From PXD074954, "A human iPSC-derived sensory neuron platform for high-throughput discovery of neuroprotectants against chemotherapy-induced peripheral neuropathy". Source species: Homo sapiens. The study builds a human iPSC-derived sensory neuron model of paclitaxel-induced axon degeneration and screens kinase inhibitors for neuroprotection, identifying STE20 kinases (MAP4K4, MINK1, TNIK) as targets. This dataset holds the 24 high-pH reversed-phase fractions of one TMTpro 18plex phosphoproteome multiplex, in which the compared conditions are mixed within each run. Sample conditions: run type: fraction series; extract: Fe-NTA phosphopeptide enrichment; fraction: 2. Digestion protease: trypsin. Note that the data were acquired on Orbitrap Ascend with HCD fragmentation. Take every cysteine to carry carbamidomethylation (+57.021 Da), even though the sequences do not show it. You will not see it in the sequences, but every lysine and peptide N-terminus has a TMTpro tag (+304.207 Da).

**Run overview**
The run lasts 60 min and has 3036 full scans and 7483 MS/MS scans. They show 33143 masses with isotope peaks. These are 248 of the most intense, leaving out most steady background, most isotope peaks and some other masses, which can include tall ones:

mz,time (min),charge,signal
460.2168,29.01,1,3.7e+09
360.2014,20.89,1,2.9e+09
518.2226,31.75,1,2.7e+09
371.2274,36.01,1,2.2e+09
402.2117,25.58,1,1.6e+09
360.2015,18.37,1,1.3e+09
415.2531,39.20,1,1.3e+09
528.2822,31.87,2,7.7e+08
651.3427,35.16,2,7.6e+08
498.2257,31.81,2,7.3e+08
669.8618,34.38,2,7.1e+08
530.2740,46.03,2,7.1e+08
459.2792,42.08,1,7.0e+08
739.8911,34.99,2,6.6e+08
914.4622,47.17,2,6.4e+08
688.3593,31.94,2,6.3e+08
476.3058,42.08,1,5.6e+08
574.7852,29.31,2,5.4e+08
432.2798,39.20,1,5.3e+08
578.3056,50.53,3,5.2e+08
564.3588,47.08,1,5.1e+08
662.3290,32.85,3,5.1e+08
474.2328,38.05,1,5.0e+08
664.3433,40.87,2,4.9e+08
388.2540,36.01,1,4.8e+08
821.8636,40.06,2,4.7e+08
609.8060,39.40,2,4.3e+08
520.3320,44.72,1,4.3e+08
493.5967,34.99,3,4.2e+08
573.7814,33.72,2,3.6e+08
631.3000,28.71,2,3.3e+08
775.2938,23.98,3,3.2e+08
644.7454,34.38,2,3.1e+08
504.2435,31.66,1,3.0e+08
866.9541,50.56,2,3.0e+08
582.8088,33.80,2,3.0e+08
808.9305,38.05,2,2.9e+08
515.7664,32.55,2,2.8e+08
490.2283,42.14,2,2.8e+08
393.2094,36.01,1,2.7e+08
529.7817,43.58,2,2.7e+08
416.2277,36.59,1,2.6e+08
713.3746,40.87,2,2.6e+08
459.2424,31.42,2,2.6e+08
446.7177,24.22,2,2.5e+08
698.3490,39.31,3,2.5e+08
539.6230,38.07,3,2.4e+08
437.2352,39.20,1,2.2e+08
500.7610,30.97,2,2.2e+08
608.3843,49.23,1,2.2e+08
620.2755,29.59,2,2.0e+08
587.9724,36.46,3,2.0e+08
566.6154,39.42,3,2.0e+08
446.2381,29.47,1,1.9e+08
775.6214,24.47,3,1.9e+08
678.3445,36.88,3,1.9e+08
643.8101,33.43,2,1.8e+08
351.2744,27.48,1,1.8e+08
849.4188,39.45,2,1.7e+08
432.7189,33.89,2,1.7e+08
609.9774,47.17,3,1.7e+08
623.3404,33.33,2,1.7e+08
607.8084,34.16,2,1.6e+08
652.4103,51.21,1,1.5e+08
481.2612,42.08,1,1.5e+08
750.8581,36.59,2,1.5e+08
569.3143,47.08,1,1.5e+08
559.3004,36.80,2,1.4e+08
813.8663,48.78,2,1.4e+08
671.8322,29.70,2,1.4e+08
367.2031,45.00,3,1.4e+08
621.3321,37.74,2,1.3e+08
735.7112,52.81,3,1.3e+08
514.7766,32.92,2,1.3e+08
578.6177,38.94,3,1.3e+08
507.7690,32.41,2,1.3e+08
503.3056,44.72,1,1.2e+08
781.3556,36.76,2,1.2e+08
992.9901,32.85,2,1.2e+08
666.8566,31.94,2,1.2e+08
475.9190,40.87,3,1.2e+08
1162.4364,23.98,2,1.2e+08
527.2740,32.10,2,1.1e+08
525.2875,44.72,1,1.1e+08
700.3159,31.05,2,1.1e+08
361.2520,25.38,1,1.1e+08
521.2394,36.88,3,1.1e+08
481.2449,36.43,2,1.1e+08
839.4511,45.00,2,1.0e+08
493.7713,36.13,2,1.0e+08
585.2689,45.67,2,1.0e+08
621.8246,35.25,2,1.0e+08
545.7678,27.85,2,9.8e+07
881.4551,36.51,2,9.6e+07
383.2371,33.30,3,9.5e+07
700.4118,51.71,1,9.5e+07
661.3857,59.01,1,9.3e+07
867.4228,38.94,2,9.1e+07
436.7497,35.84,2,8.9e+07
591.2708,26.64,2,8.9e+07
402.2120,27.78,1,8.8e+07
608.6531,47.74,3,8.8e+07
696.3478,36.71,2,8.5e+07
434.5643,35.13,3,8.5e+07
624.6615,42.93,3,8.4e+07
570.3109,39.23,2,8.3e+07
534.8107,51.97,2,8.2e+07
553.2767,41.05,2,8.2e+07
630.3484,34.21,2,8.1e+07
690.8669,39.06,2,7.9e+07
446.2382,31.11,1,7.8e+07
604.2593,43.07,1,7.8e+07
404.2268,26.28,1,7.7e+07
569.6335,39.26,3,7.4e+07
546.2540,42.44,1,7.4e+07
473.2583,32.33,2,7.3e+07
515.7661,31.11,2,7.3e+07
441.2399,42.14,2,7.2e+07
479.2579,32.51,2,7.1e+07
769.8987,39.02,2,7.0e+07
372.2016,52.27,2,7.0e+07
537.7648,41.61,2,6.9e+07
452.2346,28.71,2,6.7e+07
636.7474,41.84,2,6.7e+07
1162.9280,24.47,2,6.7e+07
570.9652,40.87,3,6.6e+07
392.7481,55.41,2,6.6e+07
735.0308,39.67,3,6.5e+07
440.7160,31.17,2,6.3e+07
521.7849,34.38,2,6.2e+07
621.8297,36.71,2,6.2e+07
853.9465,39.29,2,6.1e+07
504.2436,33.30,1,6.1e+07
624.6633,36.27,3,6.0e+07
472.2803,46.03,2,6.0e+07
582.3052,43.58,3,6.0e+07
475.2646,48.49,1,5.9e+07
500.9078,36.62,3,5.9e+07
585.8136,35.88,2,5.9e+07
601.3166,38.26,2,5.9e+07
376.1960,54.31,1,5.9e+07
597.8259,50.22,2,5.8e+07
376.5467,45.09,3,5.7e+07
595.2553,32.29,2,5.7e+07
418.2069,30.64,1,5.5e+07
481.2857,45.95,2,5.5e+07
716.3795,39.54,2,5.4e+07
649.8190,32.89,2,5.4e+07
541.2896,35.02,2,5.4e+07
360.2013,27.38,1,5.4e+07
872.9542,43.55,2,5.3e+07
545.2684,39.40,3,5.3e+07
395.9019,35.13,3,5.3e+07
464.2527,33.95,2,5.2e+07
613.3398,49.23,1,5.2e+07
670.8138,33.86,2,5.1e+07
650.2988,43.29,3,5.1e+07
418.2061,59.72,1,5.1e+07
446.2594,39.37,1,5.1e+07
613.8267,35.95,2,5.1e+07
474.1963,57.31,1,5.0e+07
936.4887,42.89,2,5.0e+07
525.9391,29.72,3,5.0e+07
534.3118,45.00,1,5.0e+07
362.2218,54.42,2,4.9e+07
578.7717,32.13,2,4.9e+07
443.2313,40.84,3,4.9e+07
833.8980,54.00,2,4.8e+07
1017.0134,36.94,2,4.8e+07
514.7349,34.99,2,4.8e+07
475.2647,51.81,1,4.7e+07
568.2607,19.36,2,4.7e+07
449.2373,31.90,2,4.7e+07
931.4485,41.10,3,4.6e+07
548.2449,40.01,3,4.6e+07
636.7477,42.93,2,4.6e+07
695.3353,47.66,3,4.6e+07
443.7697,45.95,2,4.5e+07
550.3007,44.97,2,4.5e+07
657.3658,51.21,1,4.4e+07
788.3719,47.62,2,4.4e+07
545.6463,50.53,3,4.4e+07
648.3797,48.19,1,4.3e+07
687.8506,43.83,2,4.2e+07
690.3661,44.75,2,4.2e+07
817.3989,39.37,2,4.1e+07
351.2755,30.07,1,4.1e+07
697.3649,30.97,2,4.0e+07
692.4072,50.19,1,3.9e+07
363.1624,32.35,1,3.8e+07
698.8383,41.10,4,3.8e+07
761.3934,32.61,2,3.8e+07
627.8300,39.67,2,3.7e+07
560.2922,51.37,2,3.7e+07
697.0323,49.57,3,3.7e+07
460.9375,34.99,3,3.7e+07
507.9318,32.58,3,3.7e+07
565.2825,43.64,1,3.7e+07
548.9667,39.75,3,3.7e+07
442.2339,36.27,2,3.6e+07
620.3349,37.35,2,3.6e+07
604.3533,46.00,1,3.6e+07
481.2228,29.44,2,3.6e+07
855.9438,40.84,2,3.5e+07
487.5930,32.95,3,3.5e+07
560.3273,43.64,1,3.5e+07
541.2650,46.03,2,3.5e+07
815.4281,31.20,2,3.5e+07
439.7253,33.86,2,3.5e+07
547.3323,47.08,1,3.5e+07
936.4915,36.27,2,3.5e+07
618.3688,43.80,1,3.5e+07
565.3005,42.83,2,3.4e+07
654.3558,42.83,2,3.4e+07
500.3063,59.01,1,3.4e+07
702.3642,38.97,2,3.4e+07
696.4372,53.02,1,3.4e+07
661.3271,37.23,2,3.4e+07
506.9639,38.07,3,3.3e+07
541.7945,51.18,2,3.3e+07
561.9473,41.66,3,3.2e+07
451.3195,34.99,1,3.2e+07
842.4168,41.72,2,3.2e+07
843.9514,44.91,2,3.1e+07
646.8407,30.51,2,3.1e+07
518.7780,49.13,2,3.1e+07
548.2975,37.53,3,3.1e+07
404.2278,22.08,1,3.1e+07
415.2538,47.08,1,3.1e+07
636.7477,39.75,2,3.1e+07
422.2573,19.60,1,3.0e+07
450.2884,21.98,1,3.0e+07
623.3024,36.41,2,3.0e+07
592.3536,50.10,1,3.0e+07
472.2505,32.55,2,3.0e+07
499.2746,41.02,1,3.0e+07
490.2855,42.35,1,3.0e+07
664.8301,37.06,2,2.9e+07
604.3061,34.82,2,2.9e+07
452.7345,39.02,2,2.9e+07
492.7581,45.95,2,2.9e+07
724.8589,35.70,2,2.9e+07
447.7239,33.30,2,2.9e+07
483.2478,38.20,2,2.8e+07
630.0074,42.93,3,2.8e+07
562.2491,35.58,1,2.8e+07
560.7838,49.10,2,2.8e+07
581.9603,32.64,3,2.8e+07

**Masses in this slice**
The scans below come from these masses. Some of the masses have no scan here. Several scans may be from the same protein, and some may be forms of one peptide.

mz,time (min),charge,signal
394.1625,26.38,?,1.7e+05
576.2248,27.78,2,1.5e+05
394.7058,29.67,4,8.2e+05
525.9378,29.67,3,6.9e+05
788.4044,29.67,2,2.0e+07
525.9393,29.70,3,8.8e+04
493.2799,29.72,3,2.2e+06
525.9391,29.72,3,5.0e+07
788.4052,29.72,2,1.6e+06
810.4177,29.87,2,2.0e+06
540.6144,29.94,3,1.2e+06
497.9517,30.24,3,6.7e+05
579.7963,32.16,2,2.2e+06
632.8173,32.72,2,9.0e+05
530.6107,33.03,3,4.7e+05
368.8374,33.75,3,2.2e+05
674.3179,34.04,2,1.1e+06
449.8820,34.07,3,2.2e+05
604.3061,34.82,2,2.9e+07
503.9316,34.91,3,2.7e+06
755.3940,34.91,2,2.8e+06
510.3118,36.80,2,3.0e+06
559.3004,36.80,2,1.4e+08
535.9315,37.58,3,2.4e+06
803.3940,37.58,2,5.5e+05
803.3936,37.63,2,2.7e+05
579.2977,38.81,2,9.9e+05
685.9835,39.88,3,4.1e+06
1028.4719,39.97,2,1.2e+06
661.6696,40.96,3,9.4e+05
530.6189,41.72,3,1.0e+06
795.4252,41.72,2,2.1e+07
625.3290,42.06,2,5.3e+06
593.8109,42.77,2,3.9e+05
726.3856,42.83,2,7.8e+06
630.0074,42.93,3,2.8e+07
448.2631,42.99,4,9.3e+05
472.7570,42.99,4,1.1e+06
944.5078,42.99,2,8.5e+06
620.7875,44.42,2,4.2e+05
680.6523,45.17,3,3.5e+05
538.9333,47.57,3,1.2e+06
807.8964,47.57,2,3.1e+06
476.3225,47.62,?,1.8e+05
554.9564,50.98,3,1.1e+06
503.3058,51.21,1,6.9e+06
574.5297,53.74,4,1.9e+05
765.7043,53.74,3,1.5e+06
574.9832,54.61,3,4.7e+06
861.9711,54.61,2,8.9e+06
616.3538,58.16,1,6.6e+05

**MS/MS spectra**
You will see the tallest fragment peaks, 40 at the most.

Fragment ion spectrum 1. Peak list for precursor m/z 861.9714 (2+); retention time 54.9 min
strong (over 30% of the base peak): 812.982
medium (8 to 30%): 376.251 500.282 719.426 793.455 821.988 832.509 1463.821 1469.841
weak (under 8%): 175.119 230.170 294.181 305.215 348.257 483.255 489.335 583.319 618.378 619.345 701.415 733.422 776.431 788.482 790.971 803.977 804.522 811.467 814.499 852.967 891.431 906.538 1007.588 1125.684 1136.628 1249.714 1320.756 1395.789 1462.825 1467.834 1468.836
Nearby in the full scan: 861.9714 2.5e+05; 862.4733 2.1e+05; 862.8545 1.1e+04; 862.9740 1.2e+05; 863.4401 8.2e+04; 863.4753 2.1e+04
What it could be:
- ALETIPIT[+79.9663]PVER (0.99)
Protein: Bridge-like lipid transfer protein family member 1 (BLTP1, Q2LD37)
Peak annotations:
m/z 175.119: y1+ +R
m/z 500.282: y4+ +PVE
m/z 891.431: y7+ +PIT[+79.9663]
m/z 376.251: b1+ +A
m/z 489.335: b2+ +L
m/z 618.378: b3+ +E
m/z 719.426: b4+ +T
m/z 832.509: b5+ +I
m/z 483.255: y4-NH3+
m/z 583.319: y5-H3PO4+
m/z 793.455: y7-H3PO4+
m/z 906.538: y8-H3PO4+
m/z 1007.588: y9-H3PO4+
m/z 1136.628: y10-H3PO4+
m/z 1249.714: y11-H3PO4+
m/z 701.415: b4-H2O+
m/z 814.499: b5-H2O+
m/z 1125.684: b8-H3PO4+
m/z 348.257: a1+
m/z 812.982: parent-H3PO4++
m/z 852.967: parent-H2O++
m/z 305.215: intact tag

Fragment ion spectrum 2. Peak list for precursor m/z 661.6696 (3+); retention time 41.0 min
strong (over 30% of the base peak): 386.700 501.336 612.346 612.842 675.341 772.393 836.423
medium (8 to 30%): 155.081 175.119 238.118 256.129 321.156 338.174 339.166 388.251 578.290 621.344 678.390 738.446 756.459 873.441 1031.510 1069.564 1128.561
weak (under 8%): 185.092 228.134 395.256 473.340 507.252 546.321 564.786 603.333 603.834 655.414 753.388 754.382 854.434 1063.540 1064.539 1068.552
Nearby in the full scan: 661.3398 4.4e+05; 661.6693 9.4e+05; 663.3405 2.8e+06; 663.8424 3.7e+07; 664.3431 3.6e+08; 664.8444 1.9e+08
What it could be:
- T[+79.9663]LPGTPGTTPPAASSSR picked at isotope +1 (0.99)
Protein: Dystrophia myotonica WD repeat-containing protein (DMWD, Q09019)
Peak annotations:
m/z 175.119: y1+ +R
m/z 507.252: y5+
m/z 578.290: y6+ +A
m/z 675.341: y7+ +P
m/z 338.174: y7++
m/z 772.393: y8+ +P
m/z 386.700: y8++
m/z 873.441: y9+ +T
m/z 1031.510: y11+ +GT
m/z 1128.561: y12+ +P
m/z 564.786: y12++
m/z 753.388: b4+
m/z 854.434: b5+ +T
m/z 754.382: y8-H2O+
m/z 501.336: b2-H3PO4+
m/z 655.414: b4-H3PO4+
m/z 756.459: b5-H3PO4+
m/z 836.423: b5-H2O+
m/z 155.081: int(PG)
m/z 238.118: int(PGT-H2O)
m/z 256.129: int(PGT)

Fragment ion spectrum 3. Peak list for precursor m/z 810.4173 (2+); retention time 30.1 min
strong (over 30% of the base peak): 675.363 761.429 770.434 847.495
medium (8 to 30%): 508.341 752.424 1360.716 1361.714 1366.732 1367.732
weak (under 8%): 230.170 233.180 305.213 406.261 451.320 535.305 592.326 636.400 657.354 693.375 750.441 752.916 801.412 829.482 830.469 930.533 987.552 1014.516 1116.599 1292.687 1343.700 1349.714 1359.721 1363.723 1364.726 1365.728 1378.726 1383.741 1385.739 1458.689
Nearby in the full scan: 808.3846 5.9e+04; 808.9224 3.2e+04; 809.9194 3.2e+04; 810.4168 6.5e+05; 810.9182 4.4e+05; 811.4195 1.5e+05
What it could be:
- TEGT[+79.9663]PNQGK (0.99)
Protein: Ribosome-binding protein 1 (RRBP1, Q9P2E9)
Peak annotations:
m/z 451.320: y1+ +K
m/z 508.341: y2+ +G
m/z 636.400: y3+ +Q
m/z 750.441: y4+ +N
m/z 847.495: y5+ +P
m/z 406.261: b1+ +T
m/z 535.305: b2+ +E
m/z 592.326: b3+ +G
m/z 830.469: y5-NH3+
m/z 930.533: y6-H3PO4+
m/z 987.552: y7-H3PO4+
m/z 1116.599: y8-H3PO4+
m/z 675.363: b4-H3PO4+
m/z 1014.516: b7-H3PO4+
m/z 761.429: parent-H3PO4++
m/z 801.412: parent-H2O++
m/z 305.213: intact tag

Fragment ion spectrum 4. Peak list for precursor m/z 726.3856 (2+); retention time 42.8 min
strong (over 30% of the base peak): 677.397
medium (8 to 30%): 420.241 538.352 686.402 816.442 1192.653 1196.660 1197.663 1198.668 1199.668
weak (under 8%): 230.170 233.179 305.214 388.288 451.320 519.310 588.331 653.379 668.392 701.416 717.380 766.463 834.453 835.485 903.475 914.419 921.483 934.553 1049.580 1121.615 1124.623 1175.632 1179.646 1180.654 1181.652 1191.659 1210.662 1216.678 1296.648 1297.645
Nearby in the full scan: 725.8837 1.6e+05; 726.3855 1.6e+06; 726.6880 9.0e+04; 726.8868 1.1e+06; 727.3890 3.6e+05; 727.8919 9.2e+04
What it could be:
- DVS[+79.9663]LDSK (0.99)
Protein: Zinc finger and SCAN domain-containing protein 31 (ZSCAN31, Q96LW9)
Peak annotations:
m/z 451.320: y1+ +K
m/z 538.352: y2+ +S
m/z 653.379: y3+ +D
m/z 766.463: y4+ +L
m/z 420.241: b1+ +D
m/z 519.310: b2+ +V
m/z 914.419: b5+ +S[+79.9663]LD
m/z 835.485: y5-H3PO4+
m/z 934.553: y6-H3PO4+
m/z 588.331: b3-H3PO4+
m/z 701.416: b4-H3PO4+
m/z 816.442: b5-H3PO4+
m/z 903.475: b6-H3PO4+
m/z 677.397: parent-H3PO4++
m/z 717.380: parent-H2O++
m/z 305.214: intact tag

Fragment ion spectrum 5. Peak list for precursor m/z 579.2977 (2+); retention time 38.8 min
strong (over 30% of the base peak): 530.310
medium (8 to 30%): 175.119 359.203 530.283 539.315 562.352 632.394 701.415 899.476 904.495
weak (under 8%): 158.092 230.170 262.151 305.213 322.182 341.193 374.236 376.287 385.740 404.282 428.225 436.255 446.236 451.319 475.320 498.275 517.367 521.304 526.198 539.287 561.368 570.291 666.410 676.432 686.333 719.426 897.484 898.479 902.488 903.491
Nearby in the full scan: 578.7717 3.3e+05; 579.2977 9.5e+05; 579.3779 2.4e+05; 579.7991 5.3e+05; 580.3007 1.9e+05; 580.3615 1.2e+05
What it could be:
- VLDS[+79.9663]PSR (0.99)
Protein: Dystrobrevin beta (DTNB, O60941)
Peak annotations:
m/z 175.119: y1+ +R
m/z 262.151: y2+ +S
m/z 359.203: y3+ +P
m/z 526.198: y4+ +S[+79.9663]
m/z 404.282: b1+ +V
m/z 517.367: b2+ +L
m/z 632.394: b3+ +D
m/z 158.092: y1-NH3+
m/z 341.193: y3-H2O+
m/z 428.225: y4-H3PO4+
m/z 701.415: b4-H3PO4+
m/z 376.287: a1+
m/z 530.310: parent-H3PO4++
m/z 570.291: parent-H2O++
m/z 305.213: intact tag

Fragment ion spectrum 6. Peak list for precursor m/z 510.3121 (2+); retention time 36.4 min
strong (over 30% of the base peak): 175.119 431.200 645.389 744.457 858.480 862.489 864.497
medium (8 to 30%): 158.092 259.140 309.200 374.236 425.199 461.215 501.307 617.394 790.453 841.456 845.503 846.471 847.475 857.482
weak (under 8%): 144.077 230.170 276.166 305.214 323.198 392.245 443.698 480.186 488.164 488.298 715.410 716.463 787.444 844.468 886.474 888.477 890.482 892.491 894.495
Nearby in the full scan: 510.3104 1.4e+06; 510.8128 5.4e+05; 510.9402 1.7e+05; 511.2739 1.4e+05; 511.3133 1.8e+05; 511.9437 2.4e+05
What it could be:
- SAS[-18.0106]LVTR (0.75)
- S[-18.0106]ASLVTR (0.10)
The doubt is over which residue is modified.
Protein: Serine/threonine-protein kinase TAO3 (TAOK3, Q9H2K8)
Peak annotations (top candidate):
m/z 175.119: y1+ +R
m/z 276.166: y2+ +T
m/z 392.245: b1+ +S
m/z 645.389: b4+ +AS[-18.0106]L
m/z 744.457: b5+ +V
m/z 845.503: b6+ +T
m/z 158.092: y1-NH3+
m/z 259.140: y2-NH3+
m/z 617.394: a4+
m/z 716.463: a5+
m/z 501.307: parent-H2O++
m/z 305.214: intact tag

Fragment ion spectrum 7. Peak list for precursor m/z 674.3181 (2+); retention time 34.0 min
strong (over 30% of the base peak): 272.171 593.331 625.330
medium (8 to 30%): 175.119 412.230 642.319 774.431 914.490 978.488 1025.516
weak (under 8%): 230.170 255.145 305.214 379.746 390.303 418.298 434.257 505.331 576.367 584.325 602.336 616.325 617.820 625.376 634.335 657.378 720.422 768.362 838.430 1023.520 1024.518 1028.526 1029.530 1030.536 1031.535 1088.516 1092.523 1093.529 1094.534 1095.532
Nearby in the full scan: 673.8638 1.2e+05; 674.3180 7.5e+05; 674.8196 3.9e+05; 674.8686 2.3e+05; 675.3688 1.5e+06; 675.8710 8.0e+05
What it could be:
- ISAM[+15.9949]DAS[+79.9663]PR (0.99)
Protein: 1-phosphatidylinositol 3-phosphate 5-kinase (PIKFYVE, Q9Y2I7)
Peak annotations:
m/z 175.119: y1+ +R
m/z 272.171: y2+ +P
m/z 418.298: b1+ +I
m/z 505.331: b2+ +S
m/z 576.367: b3+ +A
m/z 838.430: b5+ +M[+15.9949]D
m/z 255.145: y2-NH3+
m/z 412.230: y4-H3PO4+
m/z 774.431: b5-CH4SO+
m/z 978.488: b7-H3PO4+
m/z 390.303: a1+
m/z 625.330: parent-H3PO4++
m/z 642.319: parent-CH4SO++
m/z 305.214: intact tag

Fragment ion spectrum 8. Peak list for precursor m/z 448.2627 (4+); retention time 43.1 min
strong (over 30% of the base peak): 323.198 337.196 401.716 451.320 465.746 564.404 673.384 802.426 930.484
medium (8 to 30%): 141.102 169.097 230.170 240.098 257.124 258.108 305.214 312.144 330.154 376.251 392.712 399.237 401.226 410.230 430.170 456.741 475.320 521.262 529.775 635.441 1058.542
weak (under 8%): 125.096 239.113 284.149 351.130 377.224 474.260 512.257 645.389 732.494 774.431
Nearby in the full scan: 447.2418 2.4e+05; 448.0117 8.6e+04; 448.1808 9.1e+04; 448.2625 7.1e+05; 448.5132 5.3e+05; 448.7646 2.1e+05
What it could be:
- AVS[-18.0106]EEQQPALK (0.80)
- AVSE[-18.0106]EQQPALK (0.05)
The doubt is over which residue is modified.
Protein: ATP-binding cassette sub-family F member 1 (ABCF1, Q8NE71)
Peak annotations (top candidate):
m/z 451.320: y1+ +K
m/z 564.404: y2+ +L
m/z 635.441: y3+ +A
m/z 732.494: y4+ +P
m/z 376.251: b1+ +A
m/z 475.320: b2+ +V
m/z 673.384: b4+ +S[-18.0106]E
m/z 802.426: b5+ +E
m/z 930.484: b6+ +Q
m/z 1058.542: b7+ +Q
m/z 645.389: a4+
m/z 774.431: a5+
m/z 141.102: int(VS[-18.0106]-CO)
m/z 169.097: int(VS[-18.0106])
m/z 240.098: int(EQ-H2O)
m/z 257.124: int(QQ)
m/z 258.108: int(EQ)
m/z 305.214: intact tag

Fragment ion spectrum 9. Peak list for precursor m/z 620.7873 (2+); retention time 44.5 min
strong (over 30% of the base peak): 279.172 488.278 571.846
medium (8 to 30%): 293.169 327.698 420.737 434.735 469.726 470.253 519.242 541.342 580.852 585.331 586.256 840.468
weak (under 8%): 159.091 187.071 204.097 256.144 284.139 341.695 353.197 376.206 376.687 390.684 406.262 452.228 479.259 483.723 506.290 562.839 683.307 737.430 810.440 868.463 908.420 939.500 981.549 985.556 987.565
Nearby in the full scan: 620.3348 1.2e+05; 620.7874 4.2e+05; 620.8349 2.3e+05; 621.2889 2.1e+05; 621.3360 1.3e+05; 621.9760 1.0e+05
What it could be:
- GGS[+79.9663]PPWAAN (0.99)
Protein: Myosin light chain kinase, smooth muscle (MYLK, Q15746)
Peak annotations:
m/z 204.097: y2+ +AN
m/z 586.256: b3+ +GGS[+79.9663]
m/z 683.307: b4+ +P
m/z 187.071: y2-NH3+
m/z 488.278: b3-H3PO4+
m/z 585.331: b4-H3PO4+
m/z 868.463: b6-H3PO4+
m/z 939.500: b7-H3PO4+
m/z 452.228: int(PPWA)
m/z 159.091: imm W

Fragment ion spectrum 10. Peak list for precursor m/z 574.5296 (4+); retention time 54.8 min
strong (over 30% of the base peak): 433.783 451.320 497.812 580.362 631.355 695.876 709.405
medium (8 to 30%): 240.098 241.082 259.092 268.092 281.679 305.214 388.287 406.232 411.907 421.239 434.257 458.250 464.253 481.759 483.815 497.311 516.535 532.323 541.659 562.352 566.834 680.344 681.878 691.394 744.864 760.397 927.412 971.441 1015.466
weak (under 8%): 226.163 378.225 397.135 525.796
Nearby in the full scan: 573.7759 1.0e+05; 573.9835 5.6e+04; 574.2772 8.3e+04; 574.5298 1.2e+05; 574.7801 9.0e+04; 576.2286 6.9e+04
What it could be:
- EKQS[+79.9663]S[+79.9663]EEEEK (0.99)
Protein: Zinc transporter SLC39A7 (SLC39A7, Q92504)
Peak annotations:
m/z 451.320: y1+ +K
m/z 226.163: y1++
m/z 580.362: y2+ +E
m/z 709.405: y3+ +E
m/z 434.257: b1+ +E
m/z 433.783: b2++ +K
m/z 497.812: b3++ +Q
m/z 562.352: y2-H2O+
m/z 281.679: y2-H2O++
m/z 691.394: y3-H2O+
m/z 532.323: b4-H3PO4++
m/z 680.344: b6-H3PO4++
m/z 744.864: b7-H3PO4++
m/z 241.082: int(EE-H2O)
m/z 259.092: int(EE)
m/z 305.214: intact tag

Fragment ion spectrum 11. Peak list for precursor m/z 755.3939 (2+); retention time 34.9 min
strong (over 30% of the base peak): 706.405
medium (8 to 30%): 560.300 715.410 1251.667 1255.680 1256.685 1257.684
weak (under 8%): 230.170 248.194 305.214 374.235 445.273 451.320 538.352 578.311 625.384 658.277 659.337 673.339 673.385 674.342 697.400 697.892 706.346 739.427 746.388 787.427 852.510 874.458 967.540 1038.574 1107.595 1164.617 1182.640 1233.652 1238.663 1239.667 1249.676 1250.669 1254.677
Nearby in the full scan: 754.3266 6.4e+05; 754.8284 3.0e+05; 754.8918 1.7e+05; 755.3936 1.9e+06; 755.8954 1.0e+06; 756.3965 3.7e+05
What it could be:
- S[+79.9663]ADINSSK (0.99)
Protein: Kinase suppressor of Ras 1 (KSR1, Q8IVT5)
Peak annotations:
m/z 451.320: y1+ +K
m/z 538.352: y2+ +S
m/z 625.384: y3+ +S
m/z 739.427: y4+ +N
m/z 852.510: y5+ +I
m/z 967.540: y6+ +D
m/z 1038.574: y7+ +A
m/z 658.277: b3+ +S[+79.9663]AD
m/z 445.273: b2-H3PO4+
m/z 560.300: b3-H3PO4+
m/z 673.385: b4-H3PO4+
m/z 787.427: b5-H3PO4+
m/z 874.458: b6-H3PO4+
m/z 706.405: parent-H3PO4++
m/z 746.388: parent-H2O++
m/z 305.214: intact tag

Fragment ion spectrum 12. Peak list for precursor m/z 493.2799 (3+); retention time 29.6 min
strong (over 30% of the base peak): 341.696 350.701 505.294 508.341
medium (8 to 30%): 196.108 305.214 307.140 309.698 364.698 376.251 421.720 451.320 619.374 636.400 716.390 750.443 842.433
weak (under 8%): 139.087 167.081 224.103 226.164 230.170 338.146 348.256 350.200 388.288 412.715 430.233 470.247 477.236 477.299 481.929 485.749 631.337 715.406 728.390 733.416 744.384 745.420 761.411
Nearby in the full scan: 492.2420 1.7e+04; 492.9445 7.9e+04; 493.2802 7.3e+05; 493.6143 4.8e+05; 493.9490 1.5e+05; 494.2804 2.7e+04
What it could be:
- AEGS[-18.0106]PNQGK (0.85)
Protein: Ribosome-binding protein 1 (RRBP1, Q9P2E9)
Peak annotations:
m/z 451.320: y1+ +K
m/z 226.164: y1++
m/z 508.341: y2+ +G
m/z 636.400: y3+ +Q
m/z 750.443: y4+ +N
m/z 376.251: b1+ +A
m/z 505.294: b2+ +E
m/z 631.337: b4+ +GS[-18.0106]
m/z 728.390: b5+ +P
m/z 842.433: b6+ +N
m/z 619.374: y3-NH3+
m/z 733.416: y4-NH3+
m/z 348.256: a1+
m/z 477.299: a2+
m/z 139.087: int(S[-18.0106]P-CO)
m/z 167.081: int(S[-18.0106]P)
m/z 224.103: int(GS[-18.0106]P)
m/z 338.146: int(GS[-18.0106]PN)
m/z 305.214: intact tag

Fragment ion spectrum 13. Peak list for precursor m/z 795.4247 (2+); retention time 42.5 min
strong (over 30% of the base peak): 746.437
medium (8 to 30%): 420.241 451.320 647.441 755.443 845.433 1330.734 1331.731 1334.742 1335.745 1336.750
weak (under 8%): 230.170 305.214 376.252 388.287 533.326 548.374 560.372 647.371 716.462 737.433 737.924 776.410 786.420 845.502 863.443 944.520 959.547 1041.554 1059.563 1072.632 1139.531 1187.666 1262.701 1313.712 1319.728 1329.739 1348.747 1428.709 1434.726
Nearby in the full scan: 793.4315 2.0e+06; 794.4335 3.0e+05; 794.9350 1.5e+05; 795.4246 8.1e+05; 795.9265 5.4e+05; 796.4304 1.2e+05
What it could be:
- DLNES[+79.9663]PVK (0.99)
Protein: BRCA1-A complex subunit RAP80 (UIMC1, Q96RL1)
Peak annotations:
m/z 451.320: y1+ +K
m/z 647.441: y3+ +PV
m/z 420.241: b1+ +D
m/z 533.326: b2+ +L
m/z 647.371: b3+ +N
m/z 776.410: b4+ +E
m/z 1139.531: b7+ +S[+79.9663]PV
m/z 716.462: y4-H3PO4+
m/z 845.502: y5-H3PO4+
m/z 959.547: y6-H3PO4+
m/z 1072.632: y7-H3PO4+
m/z 845.433: b5-H3PO4+
m/z 1041.554: b7-H3PO4+
m/z 746.437: parent-H3PO4++
m/z 786.420: parent-H2O++
m/z 305.214: intact tag

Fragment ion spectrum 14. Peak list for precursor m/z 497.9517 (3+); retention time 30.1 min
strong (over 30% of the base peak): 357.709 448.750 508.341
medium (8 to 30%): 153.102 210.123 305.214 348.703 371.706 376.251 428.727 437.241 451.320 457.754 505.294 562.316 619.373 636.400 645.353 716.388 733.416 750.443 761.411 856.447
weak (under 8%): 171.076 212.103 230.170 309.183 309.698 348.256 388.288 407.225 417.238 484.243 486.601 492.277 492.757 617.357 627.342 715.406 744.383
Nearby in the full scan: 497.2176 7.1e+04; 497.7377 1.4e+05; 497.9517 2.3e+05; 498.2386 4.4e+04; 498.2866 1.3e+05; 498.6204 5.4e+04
What it could be:
- AEGT[-18.0106]PNQGK (0.90)
Protein: Ribosome-binding protein 1 (RRBP1, Q9P2E9)
Peak annotations:
m/z 451.320: y1+ +K
m/z 508.341: y2+ +G
m/z 636.400: y3+ +Q
m/z 750.443: y4+ +N
m/z 376.251: b1+ +A
m/z 505.294: b2+ +E
m/z 562.316: b3+ +G
m/z 645.353: b4+ +T[-18.0106]
m/z 856.447: b6+ +PN
m/z 619.373: y3-NH3+
m/z 733.416: y4-NH3+
m/z 627.342: b4-H2O+
m/z 348.256: a1+
m/z 617.357: a4+
m/z 492.277: parent-NH3+++
m/z 212.103: int(PN)
m/z 305.214: intact tag

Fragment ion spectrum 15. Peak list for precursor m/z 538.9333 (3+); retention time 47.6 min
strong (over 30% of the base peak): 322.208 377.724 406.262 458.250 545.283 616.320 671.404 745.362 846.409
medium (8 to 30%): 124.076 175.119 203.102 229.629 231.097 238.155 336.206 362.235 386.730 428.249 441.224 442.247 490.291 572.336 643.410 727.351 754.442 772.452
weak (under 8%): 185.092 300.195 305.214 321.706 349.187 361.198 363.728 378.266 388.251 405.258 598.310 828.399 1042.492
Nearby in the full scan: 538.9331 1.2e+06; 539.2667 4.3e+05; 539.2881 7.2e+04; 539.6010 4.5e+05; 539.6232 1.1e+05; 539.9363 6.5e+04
What it could be:
- TPS[+79.9663]VTEASPWR (0.95)
- T[+79.9663]PSVTEASPWR (0.05)
The doubt is over which residue is modified.
Protein: Stonin-2 (STON2, Q8WXE9)
Peak annotations (top candidate):
m/z 175.119: y1+ +R
m/z 361.198: y2+ +W
m/z 458.250: y3+ +P
m/z 229.629: y3++
m/z 545.283: y4+ +S
m/z 616.320: y5+ +A
m/z 745.362: y6+ +E
m/z 846.409: y7+ +T
m/z 406.262: b1+ +T
m/z 441.224: y3-NH3+
m/z 598.310: y5-H2O+
m/z 727.351: y6-H2O+
m/z 828.399: y7-H2O+
m/z 572.336: b3-H3PO4+
m/z 671.404: b4-H3PO4+
m/z 772.452: b5-H3PO4+
m/z 378.266: a1+
m/z 185.092: int(SP)
m/z 203.102: int(TE-CO)
m/z 231.097: int(TE)
m/z 305.214: intact tag

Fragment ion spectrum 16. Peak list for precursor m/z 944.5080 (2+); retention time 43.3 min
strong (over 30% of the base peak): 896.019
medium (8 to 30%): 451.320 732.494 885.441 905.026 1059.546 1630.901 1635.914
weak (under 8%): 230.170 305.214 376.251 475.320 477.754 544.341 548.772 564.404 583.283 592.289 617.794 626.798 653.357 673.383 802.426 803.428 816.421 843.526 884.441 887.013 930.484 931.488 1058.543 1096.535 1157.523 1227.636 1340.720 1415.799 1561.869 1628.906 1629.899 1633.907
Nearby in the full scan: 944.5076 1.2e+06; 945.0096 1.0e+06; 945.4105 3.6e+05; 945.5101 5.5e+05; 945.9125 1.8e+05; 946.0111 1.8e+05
What it could be:
- AVS[+79.9663]EEQQPALK (0.99)
Protein: ATP-binding cassette sub-family F member 1 (ABCF1, Q8NE71)
Peak annotations:
m/z 451.320: y1+ +K
m/z 564.404: y2+ +L
m/z 732.494: y4+ +PA
m/z 376.251: b1+ +A
m/z 475.320: b2+ +V
m/z 843.526: y5-NH3+
m/z 544.341: b3-H3PO4+
m/z 673.383: b4-H3PO4+
m/z 802.426: b5-H3PO4+
m/z 930.484: b6-H3PO4+
m/z 1058.543: b7-H3PO4+
m/z 305.214: intact tag

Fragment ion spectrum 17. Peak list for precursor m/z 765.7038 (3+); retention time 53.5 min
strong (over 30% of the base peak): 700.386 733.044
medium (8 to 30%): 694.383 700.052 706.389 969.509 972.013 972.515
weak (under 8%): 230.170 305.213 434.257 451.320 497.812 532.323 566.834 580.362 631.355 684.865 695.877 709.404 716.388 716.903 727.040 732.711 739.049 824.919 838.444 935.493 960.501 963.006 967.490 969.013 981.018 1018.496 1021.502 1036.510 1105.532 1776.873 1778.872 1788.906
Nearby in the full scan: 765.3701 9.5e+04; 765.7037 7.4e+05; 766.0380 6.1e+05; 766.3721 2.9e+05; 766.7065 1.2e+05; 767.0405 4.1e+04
The same neutral mass as scan 10, in a different charge state. The peaks in common include scan 10's b1+, b3++, y1+, y2+ and y3+.
What it could be:
- EKQS[+79.9663]S[+79.9663]EEEEK (0.99)
Protein: Zinc transporter SLC39A7 (SLC39A7, Q92504)
Peak annotations:
m/z 451.320: y1+ +K
m/z 580.362: y2+ +E
m/z 709.404: y3+ +E
m/z 838.444: y4+ +E
m/z 967.490: y5+ +E
m/z 434.257: b1+ +E
m/z 497.812: b3++ +KQ
m/z 1036.510: y6-H3PO4+
m/z 532.323: b4-H3PO4++
m/z 733.044: parent-H3PO4+++
m/z 305.213: intact tag

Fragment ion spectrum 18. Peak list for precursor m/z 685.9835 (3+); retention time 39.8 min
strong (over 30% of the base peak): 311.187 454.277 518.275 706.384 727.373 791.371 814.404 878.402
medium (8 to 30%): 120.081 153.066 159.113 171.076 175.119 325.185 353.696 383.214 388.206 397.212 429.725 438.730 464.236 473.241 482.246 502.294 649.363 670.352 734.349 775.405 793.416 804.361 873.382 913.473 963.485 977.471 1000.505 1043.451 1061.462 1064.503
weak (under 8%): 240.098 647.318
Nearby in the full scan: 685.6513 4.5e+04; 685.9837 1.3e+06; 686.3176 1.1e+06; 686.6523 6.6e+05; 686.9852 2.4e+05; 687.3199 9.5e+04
What it could be:
- GAS[+79.9663]FGSTSVSGSEPVM[+15.9949]R (0.99)
Protein: Stonin-2 (STON2, Q8WXE9)
Peak annotations:
m/z 175.119: y1+ +R
m/z 518.275: y4+ +PVM[+15.9949]
m/z 647.318: y5+ +E
m/z 734.349: y6+ +S
m/z 791.371: y7+ +G
m/z 878.402: y8+ +S
m/z 977.471: y9+ +V
m/z 1064.503: y10+ +S
m/z 804.361: b5+
m/z 153.066: y2-NH3++
m/z 454.277: y4-CH4SO+
m/z 670.352: y6-CH4SO+
m/z 727.373: y7-CH4SO+
m/z 814.404: y8-CH4SO+
m/z 913.473: y9-CH4SO+
m/z 1000.505: y10-CH4SO+
m/z 502.294: b3-H3PO4+
m/z 649.363: b4-H3PO4+
m/z 706.384: b5-H3PO4+
m/z 793.416: b6-H3PO4+
m/z 873.382: b6-H2O+
m/z 1061.462: b8-H2O+
m/z 120.081: imm F

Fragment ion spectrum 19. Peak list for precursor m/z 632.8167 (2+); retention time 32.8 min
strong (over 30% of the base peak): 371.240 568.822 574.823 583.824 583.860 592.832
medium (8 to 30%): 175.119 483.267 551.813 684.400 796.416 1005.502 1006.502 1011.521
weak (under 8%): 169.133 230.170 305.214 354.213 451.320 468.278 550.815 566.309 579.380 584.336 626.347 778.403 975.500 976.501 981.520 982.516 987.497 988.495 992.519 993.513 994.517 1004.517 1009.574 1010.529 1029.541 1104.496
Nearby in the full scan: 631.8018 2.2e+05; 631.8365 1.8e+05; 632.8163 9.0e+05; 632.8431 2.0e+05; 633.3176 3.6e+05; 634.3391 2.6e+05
What it could be:
- YSAST[+79.9663]PVR (0.80)
- YSAS[+79.9663]TPVR (0.10)
The doubt is over which residue is modified.
Protein: Centriolin (CNTRL, Q7Z7A1)
Peak annotations (top candidate):
m/z 175.119: y1+ +R
m/z 371.240: y3+ +PV
m/z 468.278: b1+ +Y
m/z 626.347: b3+ +SA
m/z 354.213: y3-NH3+
m/z 796.416: b5-H3PO4+
m/z 992.519: b7-H3PO4+
m/z 583.824: parent-H3PO4++
m/z 305.214: intact tag

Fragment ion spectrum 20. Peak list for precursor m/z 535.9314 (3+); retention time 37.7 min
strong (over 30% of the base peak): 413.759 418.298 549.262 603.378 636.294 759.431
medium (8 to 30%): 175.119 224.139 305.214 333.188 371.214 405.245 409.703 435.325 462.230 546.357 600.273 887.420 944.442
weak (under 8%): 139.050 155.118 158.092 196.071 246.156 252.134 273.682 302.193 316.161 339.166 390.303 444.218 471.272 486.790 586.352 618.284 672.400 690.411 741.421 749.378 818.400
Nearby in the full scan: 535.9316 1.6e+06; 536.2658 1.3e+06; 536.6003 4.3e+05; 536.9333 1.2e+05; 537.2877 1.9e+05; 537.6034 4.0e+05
What it could be:
- LQGSS[+79.9663]LSSESAR (0.98)
Protein: Adenomatous polyposis coli protein (APC, P25054)
Peak annotations:
m/z 175.119: y1+ +R
m/z 246.156: y2+ +A
m/z 333.188: y3+ +S
m/z 462.230: y4+ +E
m/z 549.262: y5+ +S
m/z 636.294: y6+ +S
m/z 749.378: y7+ +L
m/z 418.298: b1+ +L
m/z 546.357: b2+ +Q
m/z 603.378: b3+ +G
m/z 690.411: b4+ +S
m/z 158.092: y1-NH3+
m/z 316.161: y3-NH3+
m/z 444.218: y4-H2O+
m/z 618.284: y6-H2O+
m/z 818.400: y8-H3PO4+
m/z 409.703: y8-H3PO4++
m/z 586.352: b3-NH3+
m/z 672.400: b4-H2O+
m/z 759.431: b5-H3PO4+
m/z 390.303: a1+
m/z 305.214: intact tag

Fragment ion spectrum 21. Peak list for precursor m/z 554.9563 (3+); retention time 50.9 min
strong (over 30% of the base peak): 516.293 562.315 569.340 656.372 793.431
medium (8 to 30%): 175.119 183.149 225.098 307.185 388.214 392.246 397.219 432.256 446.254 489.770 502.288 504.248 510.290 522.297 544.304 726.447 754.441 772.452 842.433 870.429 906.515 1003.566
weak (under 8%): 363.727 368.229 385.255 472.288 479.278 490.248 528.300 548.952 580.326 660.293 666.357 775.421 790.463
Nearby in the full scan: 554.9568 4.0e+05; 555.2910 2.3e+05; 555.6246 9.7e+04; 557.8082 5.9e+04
What it could be:
- SST[+79.9663]PLHSPSPIR (0.95)
Protein: BAG family molecular chaperone regulator 3 (BAG3, O95817)
Peak annotations:
m/z 175.119: y1+ +R
m/z 385.255: y3+ +PI
m/z 472.288: y4+ +S
m/z 569.340: y5+ +P
m/z 656.372: y6+ +S
m/z 793.431: y7+ +H
m/z 397.219: y7++
m/z 906.515: y8+ +L
m/z 1003.566: y9+ +P
m/z 502.288: y9++
m/z 392.246: b1+ +S
m/z 479.278: b2+ +S
m/z 660.293: b3+ +T[+79.9663]
m/z 870.429: b5+ +PL
m/z 504.248: b6++ +H
m/z 368.229: y3-NH3+
m/z 775.421: y7-H2O+
m/z 388.214: y7-H2O++
m/z 562.315: b3-H3PO4+
m/z 772.452: b5-H3PO4+
m/z 842.433: a5+
m/z 522.297: parent-H3PO4+++
m/z 548.952: parent-H2O+++
m/z 225.098: int(HS)

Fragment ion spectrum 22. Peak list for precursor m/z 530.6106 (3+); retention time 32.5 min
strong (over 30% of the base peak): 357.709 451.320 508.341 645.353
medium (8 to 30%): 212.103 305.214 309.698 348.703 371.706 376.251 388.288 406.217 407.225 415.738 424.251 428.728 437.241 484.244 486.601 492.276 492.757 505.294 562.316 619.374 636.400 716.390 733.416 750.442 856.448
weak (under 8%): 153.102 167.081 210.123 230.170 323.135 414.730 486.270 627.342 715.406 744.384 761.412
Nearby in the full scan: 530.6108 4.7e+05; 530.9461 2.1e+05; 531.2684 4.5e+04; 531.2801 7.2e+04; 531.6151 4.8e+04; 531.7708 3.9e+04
Relative to scan 14, the neutral mass is about 97.98 Da heavier. Recurring here: that scan's b1+, b2+, b3+, y1+, y2+, y3+ and y4+.
What it could be:
- AEGT[+79.9663]PNQGK (0.99)
Protein: Ribosome-binding protein 1 (RRBP1, Q9P2E9)
Peak annotations:
m/z 451.320: y1+ +K
m/z 508.341: y2+ +G
m/z 636.400: y3+ +Q
m/z 750.442: y4+ +N
m/z 424.251: y5++ +P
m/z 376.251: b1+ +A
m/z 505.294: b2+ +E
m/z 562.316: b3+ +G
m/z 619.374: y3-NH3+
m/z 733.416: y4-NH3+
m/z 415.738: y5-NH3++
m/z 645.353: b4-H3PO4+
m/z 856.448: b6-H3PO4+
m/z 212.103: int(PN)
m/z 305.214: intact tag

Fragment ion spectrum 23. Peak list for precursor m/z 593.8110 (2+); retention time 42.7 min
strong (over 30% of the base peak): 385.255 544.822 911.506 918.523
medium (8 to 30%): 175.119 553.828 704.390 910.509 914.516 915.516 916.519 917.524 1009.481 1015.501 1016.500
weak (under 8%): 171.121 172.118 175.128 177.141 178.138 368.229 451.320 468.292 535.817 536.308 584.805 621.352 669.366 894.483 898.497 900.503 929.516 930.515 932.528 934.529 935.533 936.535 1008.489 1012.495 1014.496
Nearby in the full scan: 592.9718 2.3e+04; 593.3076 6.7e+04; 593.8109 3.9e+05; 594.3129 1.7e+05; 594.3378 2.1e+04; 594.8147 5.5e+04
What it could be: no reliable match

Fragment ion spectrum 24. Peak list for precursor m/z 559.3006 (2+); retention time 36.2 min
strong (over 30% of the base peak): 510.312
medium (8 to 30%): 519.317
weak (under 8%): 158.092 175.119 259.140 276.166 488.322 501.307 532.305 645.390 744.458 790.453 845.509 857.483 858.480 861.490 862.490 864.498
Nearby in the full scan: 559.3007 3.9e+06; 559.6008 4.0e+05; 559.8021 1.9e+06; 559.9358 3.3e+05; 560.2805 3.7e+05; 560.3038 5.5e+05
What it could be:
- S[+79.9663]ASLVTR (0.55)
- SAS[+79.9663]LVTR (0.40)
The doubt is over which residue is modified.
Protein: Serine/threonine-protein kinase TAO3 (TAOK3, Q9H2K8)
Peak annotations (top candidate):
m/z 175.119: y1+ +R
m/z 276.166: y2+ +T
m/z 488.322: y4+ +LV
m/z 158.092: y1-NH3+
m/z 259.140: y2-NH3+
m/z 532.305: b3-H3PO4+
m/z 645.390: b4-H3PO4+
m/z 744.458: b5-H3PO4+
m/z 845.509: b6-H3PO4+
m/z 510.312: parent-H3PO4++

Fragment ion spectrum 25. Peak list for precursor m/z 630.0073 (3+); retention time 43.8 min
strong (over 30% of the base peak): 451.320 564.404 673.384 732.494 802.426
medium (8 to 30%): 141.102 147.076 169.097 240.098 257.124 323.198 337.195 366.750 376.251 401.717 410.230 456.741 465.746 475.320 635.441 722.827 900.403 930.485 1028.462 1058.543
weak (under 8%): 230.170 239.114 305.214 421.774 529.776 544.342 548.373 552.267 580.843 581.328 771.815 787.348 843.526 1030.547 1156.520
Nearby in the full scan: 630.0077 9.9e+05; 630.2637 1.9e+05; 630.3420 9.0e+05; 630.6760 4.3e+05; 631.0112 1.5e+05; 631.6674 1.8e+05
Same neutral mass as scan 16, in a different charge state and at about the same time. The peaks in common include that scan's b1+, b2+, y1+, y2+ and y4+.
What it could be:
- AVS[+79.9663]EEQQPALK (0.99)
Protein: ATP-binding cassette sub-family F member 1 (ABCF1, Q8NE71)
Peak annotations:
m/z 451.320: y1+ +K
m/z 564.404: y2+ +L
m/z 635.441: y3+ +A
m/z 732.494: y4+ +P
m/z 366.750: y4++
m/z 376.251: b1+ +A
m/z 475.320: b2+ +V
m/z 900.403: b5+ +S[+79.9663]EE
m/z 1028.462: b6+ +Q
m/z 1156.520: b7+ +Q
m/z 843.526: y5-NH3+
m/z 544.342: b3-H3PO4+
m/z 673.384: b4-H3PO4+
m/z 802.426: b5-H3PO4+
m/z 930.485: b6-H3PO4+
m/z 1058.543: b7-H3PO4+
m/z 141.102: int(PA-CO)
m/z 169.097: int(PA)
m/z 257.124: int(QQ)
m/z 305.214: intact tag

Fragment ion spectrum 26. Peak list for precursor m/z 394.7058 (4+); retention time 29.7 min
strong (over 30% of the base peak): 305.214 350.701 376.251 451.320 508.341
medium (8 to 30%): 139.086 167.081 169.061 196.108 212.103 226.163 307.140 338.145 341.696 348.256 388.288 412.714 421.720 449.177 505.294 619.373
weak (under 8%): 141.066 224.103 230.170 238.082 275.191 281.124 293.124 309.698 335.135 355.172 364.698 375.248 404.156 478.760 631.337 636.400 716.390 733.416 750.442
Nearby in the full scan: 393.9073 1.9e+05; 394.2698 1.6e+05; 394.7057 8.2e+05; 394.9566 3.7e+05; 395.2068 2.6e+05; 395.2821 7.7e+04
Compared with scan 12, this peptide measures about 97.98 Da heavier. Recurring here: that scan's b1+, b2+, y1+, y1++, y2+, y3+ and y4+.
What it could be:
- AEGS[+79.9663]PNQGK (0.99)
Protein: Ribosome-binding protein 1 (RRBP1, Q9P2E9)
Peak annotations:
m/z 451.320: y1+ +K
m/z 226.163: y1++
m/z 508.341: y2+ +G
m/z 636.400: y3+ +Q
m/z 750.442: y4+ +N
m/z 376.251: b1+ +A
m/z 505.294: b2+ +E
m/z 619.373: y3-NH3+
m/z 733.416: y4-NH3+
m/z 631.337: b4-H3PO4+
m/z 348.256: a1+
m/z 212.103: int(PN)
m/z 305.214: intact tag

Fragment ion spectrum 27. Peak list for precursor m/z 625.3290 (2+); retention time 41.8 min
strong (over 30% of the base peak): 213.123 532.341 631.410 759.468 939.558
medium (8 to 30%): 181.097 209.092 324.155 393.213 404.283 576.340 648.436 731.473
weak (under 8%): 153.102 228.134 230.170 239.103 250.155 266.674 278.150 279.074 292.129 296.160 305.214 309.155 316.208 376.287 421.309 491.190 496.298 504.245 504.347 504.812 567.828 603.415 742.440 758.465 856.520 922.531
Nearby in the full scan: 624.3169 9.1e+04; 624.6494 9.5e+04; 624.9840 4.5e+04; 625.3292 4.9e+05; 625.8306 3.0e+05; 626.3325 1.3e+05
What it could be:
- VQVQPT[+79.9663]PP (0.99)
Protein: Small integral membrane protein 5 (SMIM5, Q71RC9)
Peak annotations:
m/z 213.123: y2+ +PP
m/z 491.190: y4+ +PT[+79.9663]
m/z 404.283: b1+ +V
m/z 532.341: b2+ +Q
m/z 631.410: b3+ +V
m/z 759.468: b4+ +Q
m/z 856.520: b5+ +P
m/z 296.160: y3-H3PO4+
m/z 393.213: y4-H3PO4+
m/z 742.440: b4-NH3+
m/z 939.558: b6-H3PO4+
m/z 376.287: a1+
m/z 504.347: a2+
m/z 603.415: a3+
m/z 731.473: a4+
m/z 576.340: parent-H3PO4++
m/z 228.134: int(QV)
m/z 279.074: int(PT[+79.9663])
m/z 305.214: intact tag

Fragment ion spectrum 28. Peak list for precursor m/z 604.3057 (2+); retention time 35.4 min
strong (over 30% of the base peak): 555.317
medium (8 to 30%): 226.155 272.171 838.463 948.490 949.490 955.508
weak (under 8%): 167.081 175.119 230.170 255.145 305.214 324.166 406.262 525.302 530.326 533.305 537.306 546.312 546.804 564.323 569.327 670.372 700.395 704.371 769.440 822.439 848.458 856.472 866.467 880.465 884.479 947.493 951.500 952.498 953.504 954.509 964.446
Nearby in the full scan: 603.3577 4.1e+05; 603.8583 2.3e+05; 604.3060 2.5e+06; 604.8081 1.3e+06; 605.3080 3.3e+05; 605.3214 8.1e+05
What it could be:
- TYTVS[+79.9663]PR (0.85)
Protein: G protein-regulated inducer of neurite outgrowth 1 (GPRIN1, Q7Z2K8)
Peak annotations:
m/z 175.119: y1+ +R
m/z 272.171: y2+ +P
m/z 406.262: b1+ +T
m/z 569.327: b2+ +Y
m/z 670.372: b3+ +T
m/z 769.440: b4+ +V
m/z 255.145: y2-NH3+
m/z 704.371: y6-H3PO4+
m/z 838.463: b5-H3PO4+
m/z 555.317: parent-H3PO4++
m/z 305.214: intact tag

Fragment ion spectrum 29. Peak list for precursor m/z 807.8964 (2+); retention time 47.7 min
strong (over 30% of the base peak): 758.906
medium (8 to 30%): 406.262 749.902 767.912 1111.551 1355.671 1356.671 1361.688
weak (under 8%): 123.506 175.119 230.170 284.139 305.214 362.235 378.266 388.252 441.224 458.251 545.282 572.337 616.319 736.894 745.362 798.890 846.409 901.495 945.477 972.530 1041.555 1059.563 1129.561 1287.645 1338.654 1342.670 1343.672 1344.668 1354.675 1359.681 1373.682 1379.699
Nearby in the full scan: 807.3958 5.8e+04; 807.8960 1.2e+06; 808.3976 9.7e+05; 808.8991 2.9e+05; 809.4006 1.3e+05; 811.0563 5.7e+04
Same neutral mass as scan 15, in a different charge state and at about the same time. The peaks in common include that scan's b1+, y1+, y3+, y4+, y5+, y6+ and y7+.
What it could be:
- TPS[+79.9663]VTEASPWR (0.85)
- T[+79.9663]PSVTEASPWR (0.15)
The doubt is over which residue is modified.
Protein: Stonin-2 (STON2, Q8WXE9)
Peak annotations (top candidate):
m/z 175.119: y1+ +R
m/z 458.251: y3+ +PW
m/z 545.282: y4+ +S
m/z 616.319: y5+ +A
m/z 745.362: y6+ +E
m/z 846.409: y7+ +T
m/z 945.477: y8+ +V
m/z 406.262: b1+ +T
m/z 441.224: y3-NH3+
m/z 1111.551: y10-H3PO4+
m/z 572.337: b3-H3PO4+
m/z 901.495: b6-H3PO4+
m/z 972.530: b7-H3PO4+
m/z 1059.563: b8-H3PO4+
m/z 378.266: a1+
m/z 758.906: parent-H3PO4++
m/z 798.890: parent-H2O++
m/z 284.139: int(PW)
m/z 305.214: intact tag

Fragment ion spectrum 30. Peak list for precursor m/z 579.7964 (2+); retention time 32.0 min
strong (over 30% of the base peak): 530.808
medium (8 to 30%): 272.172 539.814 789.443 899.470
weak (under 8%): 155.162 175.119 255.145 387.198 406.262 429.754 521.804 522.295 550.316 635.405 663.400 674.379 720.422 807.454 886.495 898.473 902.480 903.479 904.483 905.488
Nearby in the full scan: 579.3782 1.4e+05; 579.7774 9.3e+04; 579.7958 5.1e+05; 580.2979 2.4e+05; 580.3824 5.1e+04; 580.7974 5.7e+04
What it could be:
- TSGLGS[+79.9663]PR (0.99)
Protein: Pleckstrin homology domain-containing family H member 1 (PLEKHH1, Q9ULM0)
Peak annotations:
m/z 175.119: y1+ +R
m/z 272.172: y2+ +P
m/z 406.262: b1+ +T
m/z 550.316: b3+ +SG
m/z 663.400: b4+ +L
m/z 720.422: b5+ +G
m/z 255.145: y2-NH3+
m/z 789.443: b6-H3PO4+
m/z 886.495: b7-H3PO4+
m/z 635.405: a4+
m/z 530.808: parent-H3PO4++

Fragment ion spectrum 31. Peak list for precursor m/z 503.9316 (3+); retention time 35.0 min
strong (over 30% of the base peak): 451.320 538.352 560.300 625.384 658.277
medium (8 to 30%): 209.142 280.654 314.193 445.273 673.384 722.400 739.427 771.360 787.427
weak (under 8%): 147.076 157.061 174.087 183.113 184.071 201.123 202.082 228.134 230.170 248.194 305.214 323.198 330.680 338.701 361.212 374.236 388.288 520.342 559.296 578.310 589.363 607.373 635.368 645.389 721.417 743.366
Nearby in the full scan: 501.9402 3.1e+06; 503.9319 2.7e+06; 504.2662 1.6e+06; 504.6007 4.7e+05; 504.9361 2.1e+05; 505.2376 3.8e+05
The same neutral mass as scan 11, at another charge and at about the same time. Shared peaks include that scan's b3+, y1+, y2+, y3+ and y4+.
What it could be:
- S[+79.9663]ADINSSK (0.99)
Protein: Kinase suppressor of Ras 1 (KSR1, Q8IVT5)
Peak annotations:
m/z 451.320: y1+ +K
m/z 538.352: y2+ +S
m/z 625.384: y3+ +S
m/z 739.427: y4+ +N
m/z 658.277: b3+ +S[+79.9663]AD
m/z 771.360: b4+ +I
m/z 520.342: y2-H2O+
m/z 607.373: y3-H2O+
m/z 721.417: y4-H2O+
m/z 722.400: y4-NH3+
m/z 361.212: y4-H2O++
m/z 445.273: b2-H3PO4+
m/z 560.300: b3-H3PO4+
m/z 673.384: b4-H3PO4+
m/z 787.427: b5-H3PO4+
m/z 743.366: a4+
m/z 174.087: int(NS-CO)
m/z 184.071: int(NS-H2O)
m/z 202.082: int(NS)
m/z 228.134: int(IN)
m/z 305.214: intact tag

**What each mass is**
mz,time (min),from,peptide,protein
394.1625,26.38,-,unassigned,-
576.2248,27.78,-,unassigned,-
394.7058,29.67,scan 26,AEGS[+79.9663]PNQGK,RRBP1
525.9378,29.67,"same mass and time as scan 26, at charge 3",AEGS[+79.9663]PNQGK,RRBP1
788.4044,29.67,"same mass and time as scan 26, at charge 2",AEGS[+79.9663]PNQGK,RRBP1
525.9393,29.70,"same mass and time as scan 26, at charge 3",AEGS[+79.9663]PNQGK,RRBP1
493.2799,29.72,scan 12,AEGS[-18.0106]PNQGK,RRBP1
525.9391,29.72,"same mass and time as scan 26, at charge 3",AEGS[+79.9663]PNQGK,RRBP1
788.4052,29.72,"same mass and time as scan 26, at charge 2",AEGS[+79.9663]PNQGK,RRBP1
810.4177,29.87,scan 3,TEGT[+79.9663]PNQGK,RRBP1
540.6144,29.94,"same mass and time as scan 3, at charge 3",TEGT[+79.9663]PNQGK,RRBP1
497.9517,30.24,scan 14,AEGT[-18.0106]PNQGK,RRBP1
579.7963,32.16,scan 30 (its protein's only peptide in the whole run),TSGLGS[+79.9663]PR,PLEKHH1 (rests on one peptide)
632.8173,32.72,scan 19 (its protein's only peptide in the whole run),YSAST[+79.9663]PVR (site uncertain),CNTRL (rests on one peptide)
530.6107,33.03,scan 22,AEGT[+79.9663]PNQGK,RRBP1
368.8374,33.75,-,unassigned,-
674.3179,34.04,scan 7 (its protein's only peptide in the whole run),ISAM[+15.9949]DAS[+79.9663]PR,PIKFYVE (rests on one peptide)
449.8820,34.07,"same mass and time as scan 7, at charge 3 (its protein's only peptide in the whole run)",ISAM[+15.9949]DAS[+79.9663]PR,PIKFYVE (rests on one peptide)
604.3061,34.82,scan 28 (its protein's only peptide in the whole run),TYTVS[+79.9663]PR,GPRIN1 (rests on one peptide)
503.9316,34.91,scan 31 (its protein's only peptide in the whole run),S[+79.9663]ADINSSK,KSR1 (rests on one peptide)
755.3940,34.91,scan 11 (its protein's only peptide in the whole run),S[+79.9663]ADINSSK,KSR1 (rests on one peptide)
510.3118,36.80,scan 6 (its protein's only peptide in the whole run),SAS[-18.0106]LVTR (site uncertain),TAOK3 (rests on one peptide)
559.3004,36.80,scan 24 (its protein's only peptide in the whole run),S[+79.9663]ASLVTR (site uncertain),TAOK3 (rests on one peptide)
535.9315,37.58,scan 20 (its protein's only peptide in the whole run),LQGSS[+79.9663]LSSESAR,APC (rests on one peptide)
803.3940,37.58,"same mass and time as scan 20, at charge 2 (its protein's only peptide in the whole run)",LQGSS[+79.9663]LSSESAR,APC (rests on one peptide)
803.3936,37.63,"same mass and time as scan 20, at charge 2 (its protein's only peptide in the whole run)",LQGSS[+79.9663]LSSESAR,APC (rests on one peptide)
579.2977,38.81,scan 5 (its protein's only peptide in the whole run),VLDS[+79.9663]PSR,DTNB (rests on one peptide)
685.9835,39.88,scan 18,GAS[+79.9663]FGSTSVSGSEPVM[+15.9949]R,STON2
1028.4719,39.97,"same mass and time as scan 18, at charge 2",GAS[+79.9663]FGSTSVSGSEPVM[+15.9949]R,STON2
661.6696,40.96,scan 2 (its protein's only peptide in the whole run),T[+79.9663]LPGTPGTTPPAASSSR picked at isotope +1,DMWD (rests on one peptide)
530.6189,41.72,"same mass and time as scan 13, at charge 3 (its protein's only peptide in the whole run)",DLNES[+79.9663]PVK,UIMC1 (rests on one peptide)
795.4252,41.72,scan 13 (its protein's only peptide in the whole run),DLNES[+79.9663]PVK,UIMC1 (rests on one peptide)
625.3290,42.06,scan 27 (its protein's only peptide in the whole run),VQVQPT[+79.9663]PP,SMIM5 (rests on one peptide)
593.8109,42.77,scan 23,unassigned,-
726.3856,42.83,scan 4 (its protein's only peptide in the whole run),DVS[+79.9663]LDSK,ZSCAN31 (rests on one peptide)
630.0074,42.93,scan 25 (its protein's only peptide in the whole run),AVS[+79.9663]EEQQPALK,ABCF1 (rests on one peptide)
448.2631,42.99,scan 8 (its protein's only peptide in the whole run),AVS[-18.0106]EEQQPALK (site uncertain),ABCF1 (rests on one peptide)
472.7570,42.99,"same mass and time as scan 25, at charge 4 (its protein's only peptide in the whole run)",AVS[+79.9663]EEQQPALK,ABCF1 (rests on one peptide)
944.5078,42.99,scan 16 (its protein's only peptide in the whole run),AVS[+79.9663]EEQQPALK,ABCF1 (rests on one peptide)
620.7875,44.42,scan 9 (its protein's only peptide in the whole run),GGS[+79.9663]PPWAAN,MYLK (rests on one peptide)
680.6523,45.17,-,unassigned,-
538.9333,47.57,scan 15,TPS[+79.9663]VTEASPWR (site uncertain),STON2
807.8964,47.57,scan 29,TPS[+79.9663]VTEASPWR (site uncertain),STON2
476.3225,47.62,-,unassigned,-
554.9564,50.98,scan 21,SST[+79.9663]PLHSPSPIR,BAG3
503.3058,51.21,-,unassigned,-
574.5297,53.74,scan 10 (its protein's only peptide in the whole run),EKQS[+79.9663]S[+79.9663]EEEEK,SLC39A7 (rests on one peptide)
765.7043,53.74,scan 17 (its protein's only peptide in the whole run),EKQS[+79.9663]S[+79.9663]EEEEK,SLC39A7 (rests on one peptide)
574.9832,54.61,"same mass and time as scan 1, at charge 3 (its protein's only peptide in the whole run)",ALETIPIT[+79.9663]PVER,BLTP1 (rests on one peptide)
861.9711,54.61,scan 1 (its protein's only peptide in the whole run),ALETIPIT[+79.9663]PVER,BLTP1 (rests on one peptide)
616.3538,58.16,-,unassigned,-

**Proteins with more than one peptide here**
- Scans 3, 12, 14, 22 and 26: 3 peptides of Ribosome-binding protein 1 (RRBP1, Q9P2E9). These scans cover residues 222-230, 232-240 and 580-588 of its 1410 residues.
- Scans 15, 18 and 29: 2 peptides of Stonin-2 (STON2, Q8WXE9). These scans cover residues 300-310 and 760-776 of its 905 residues.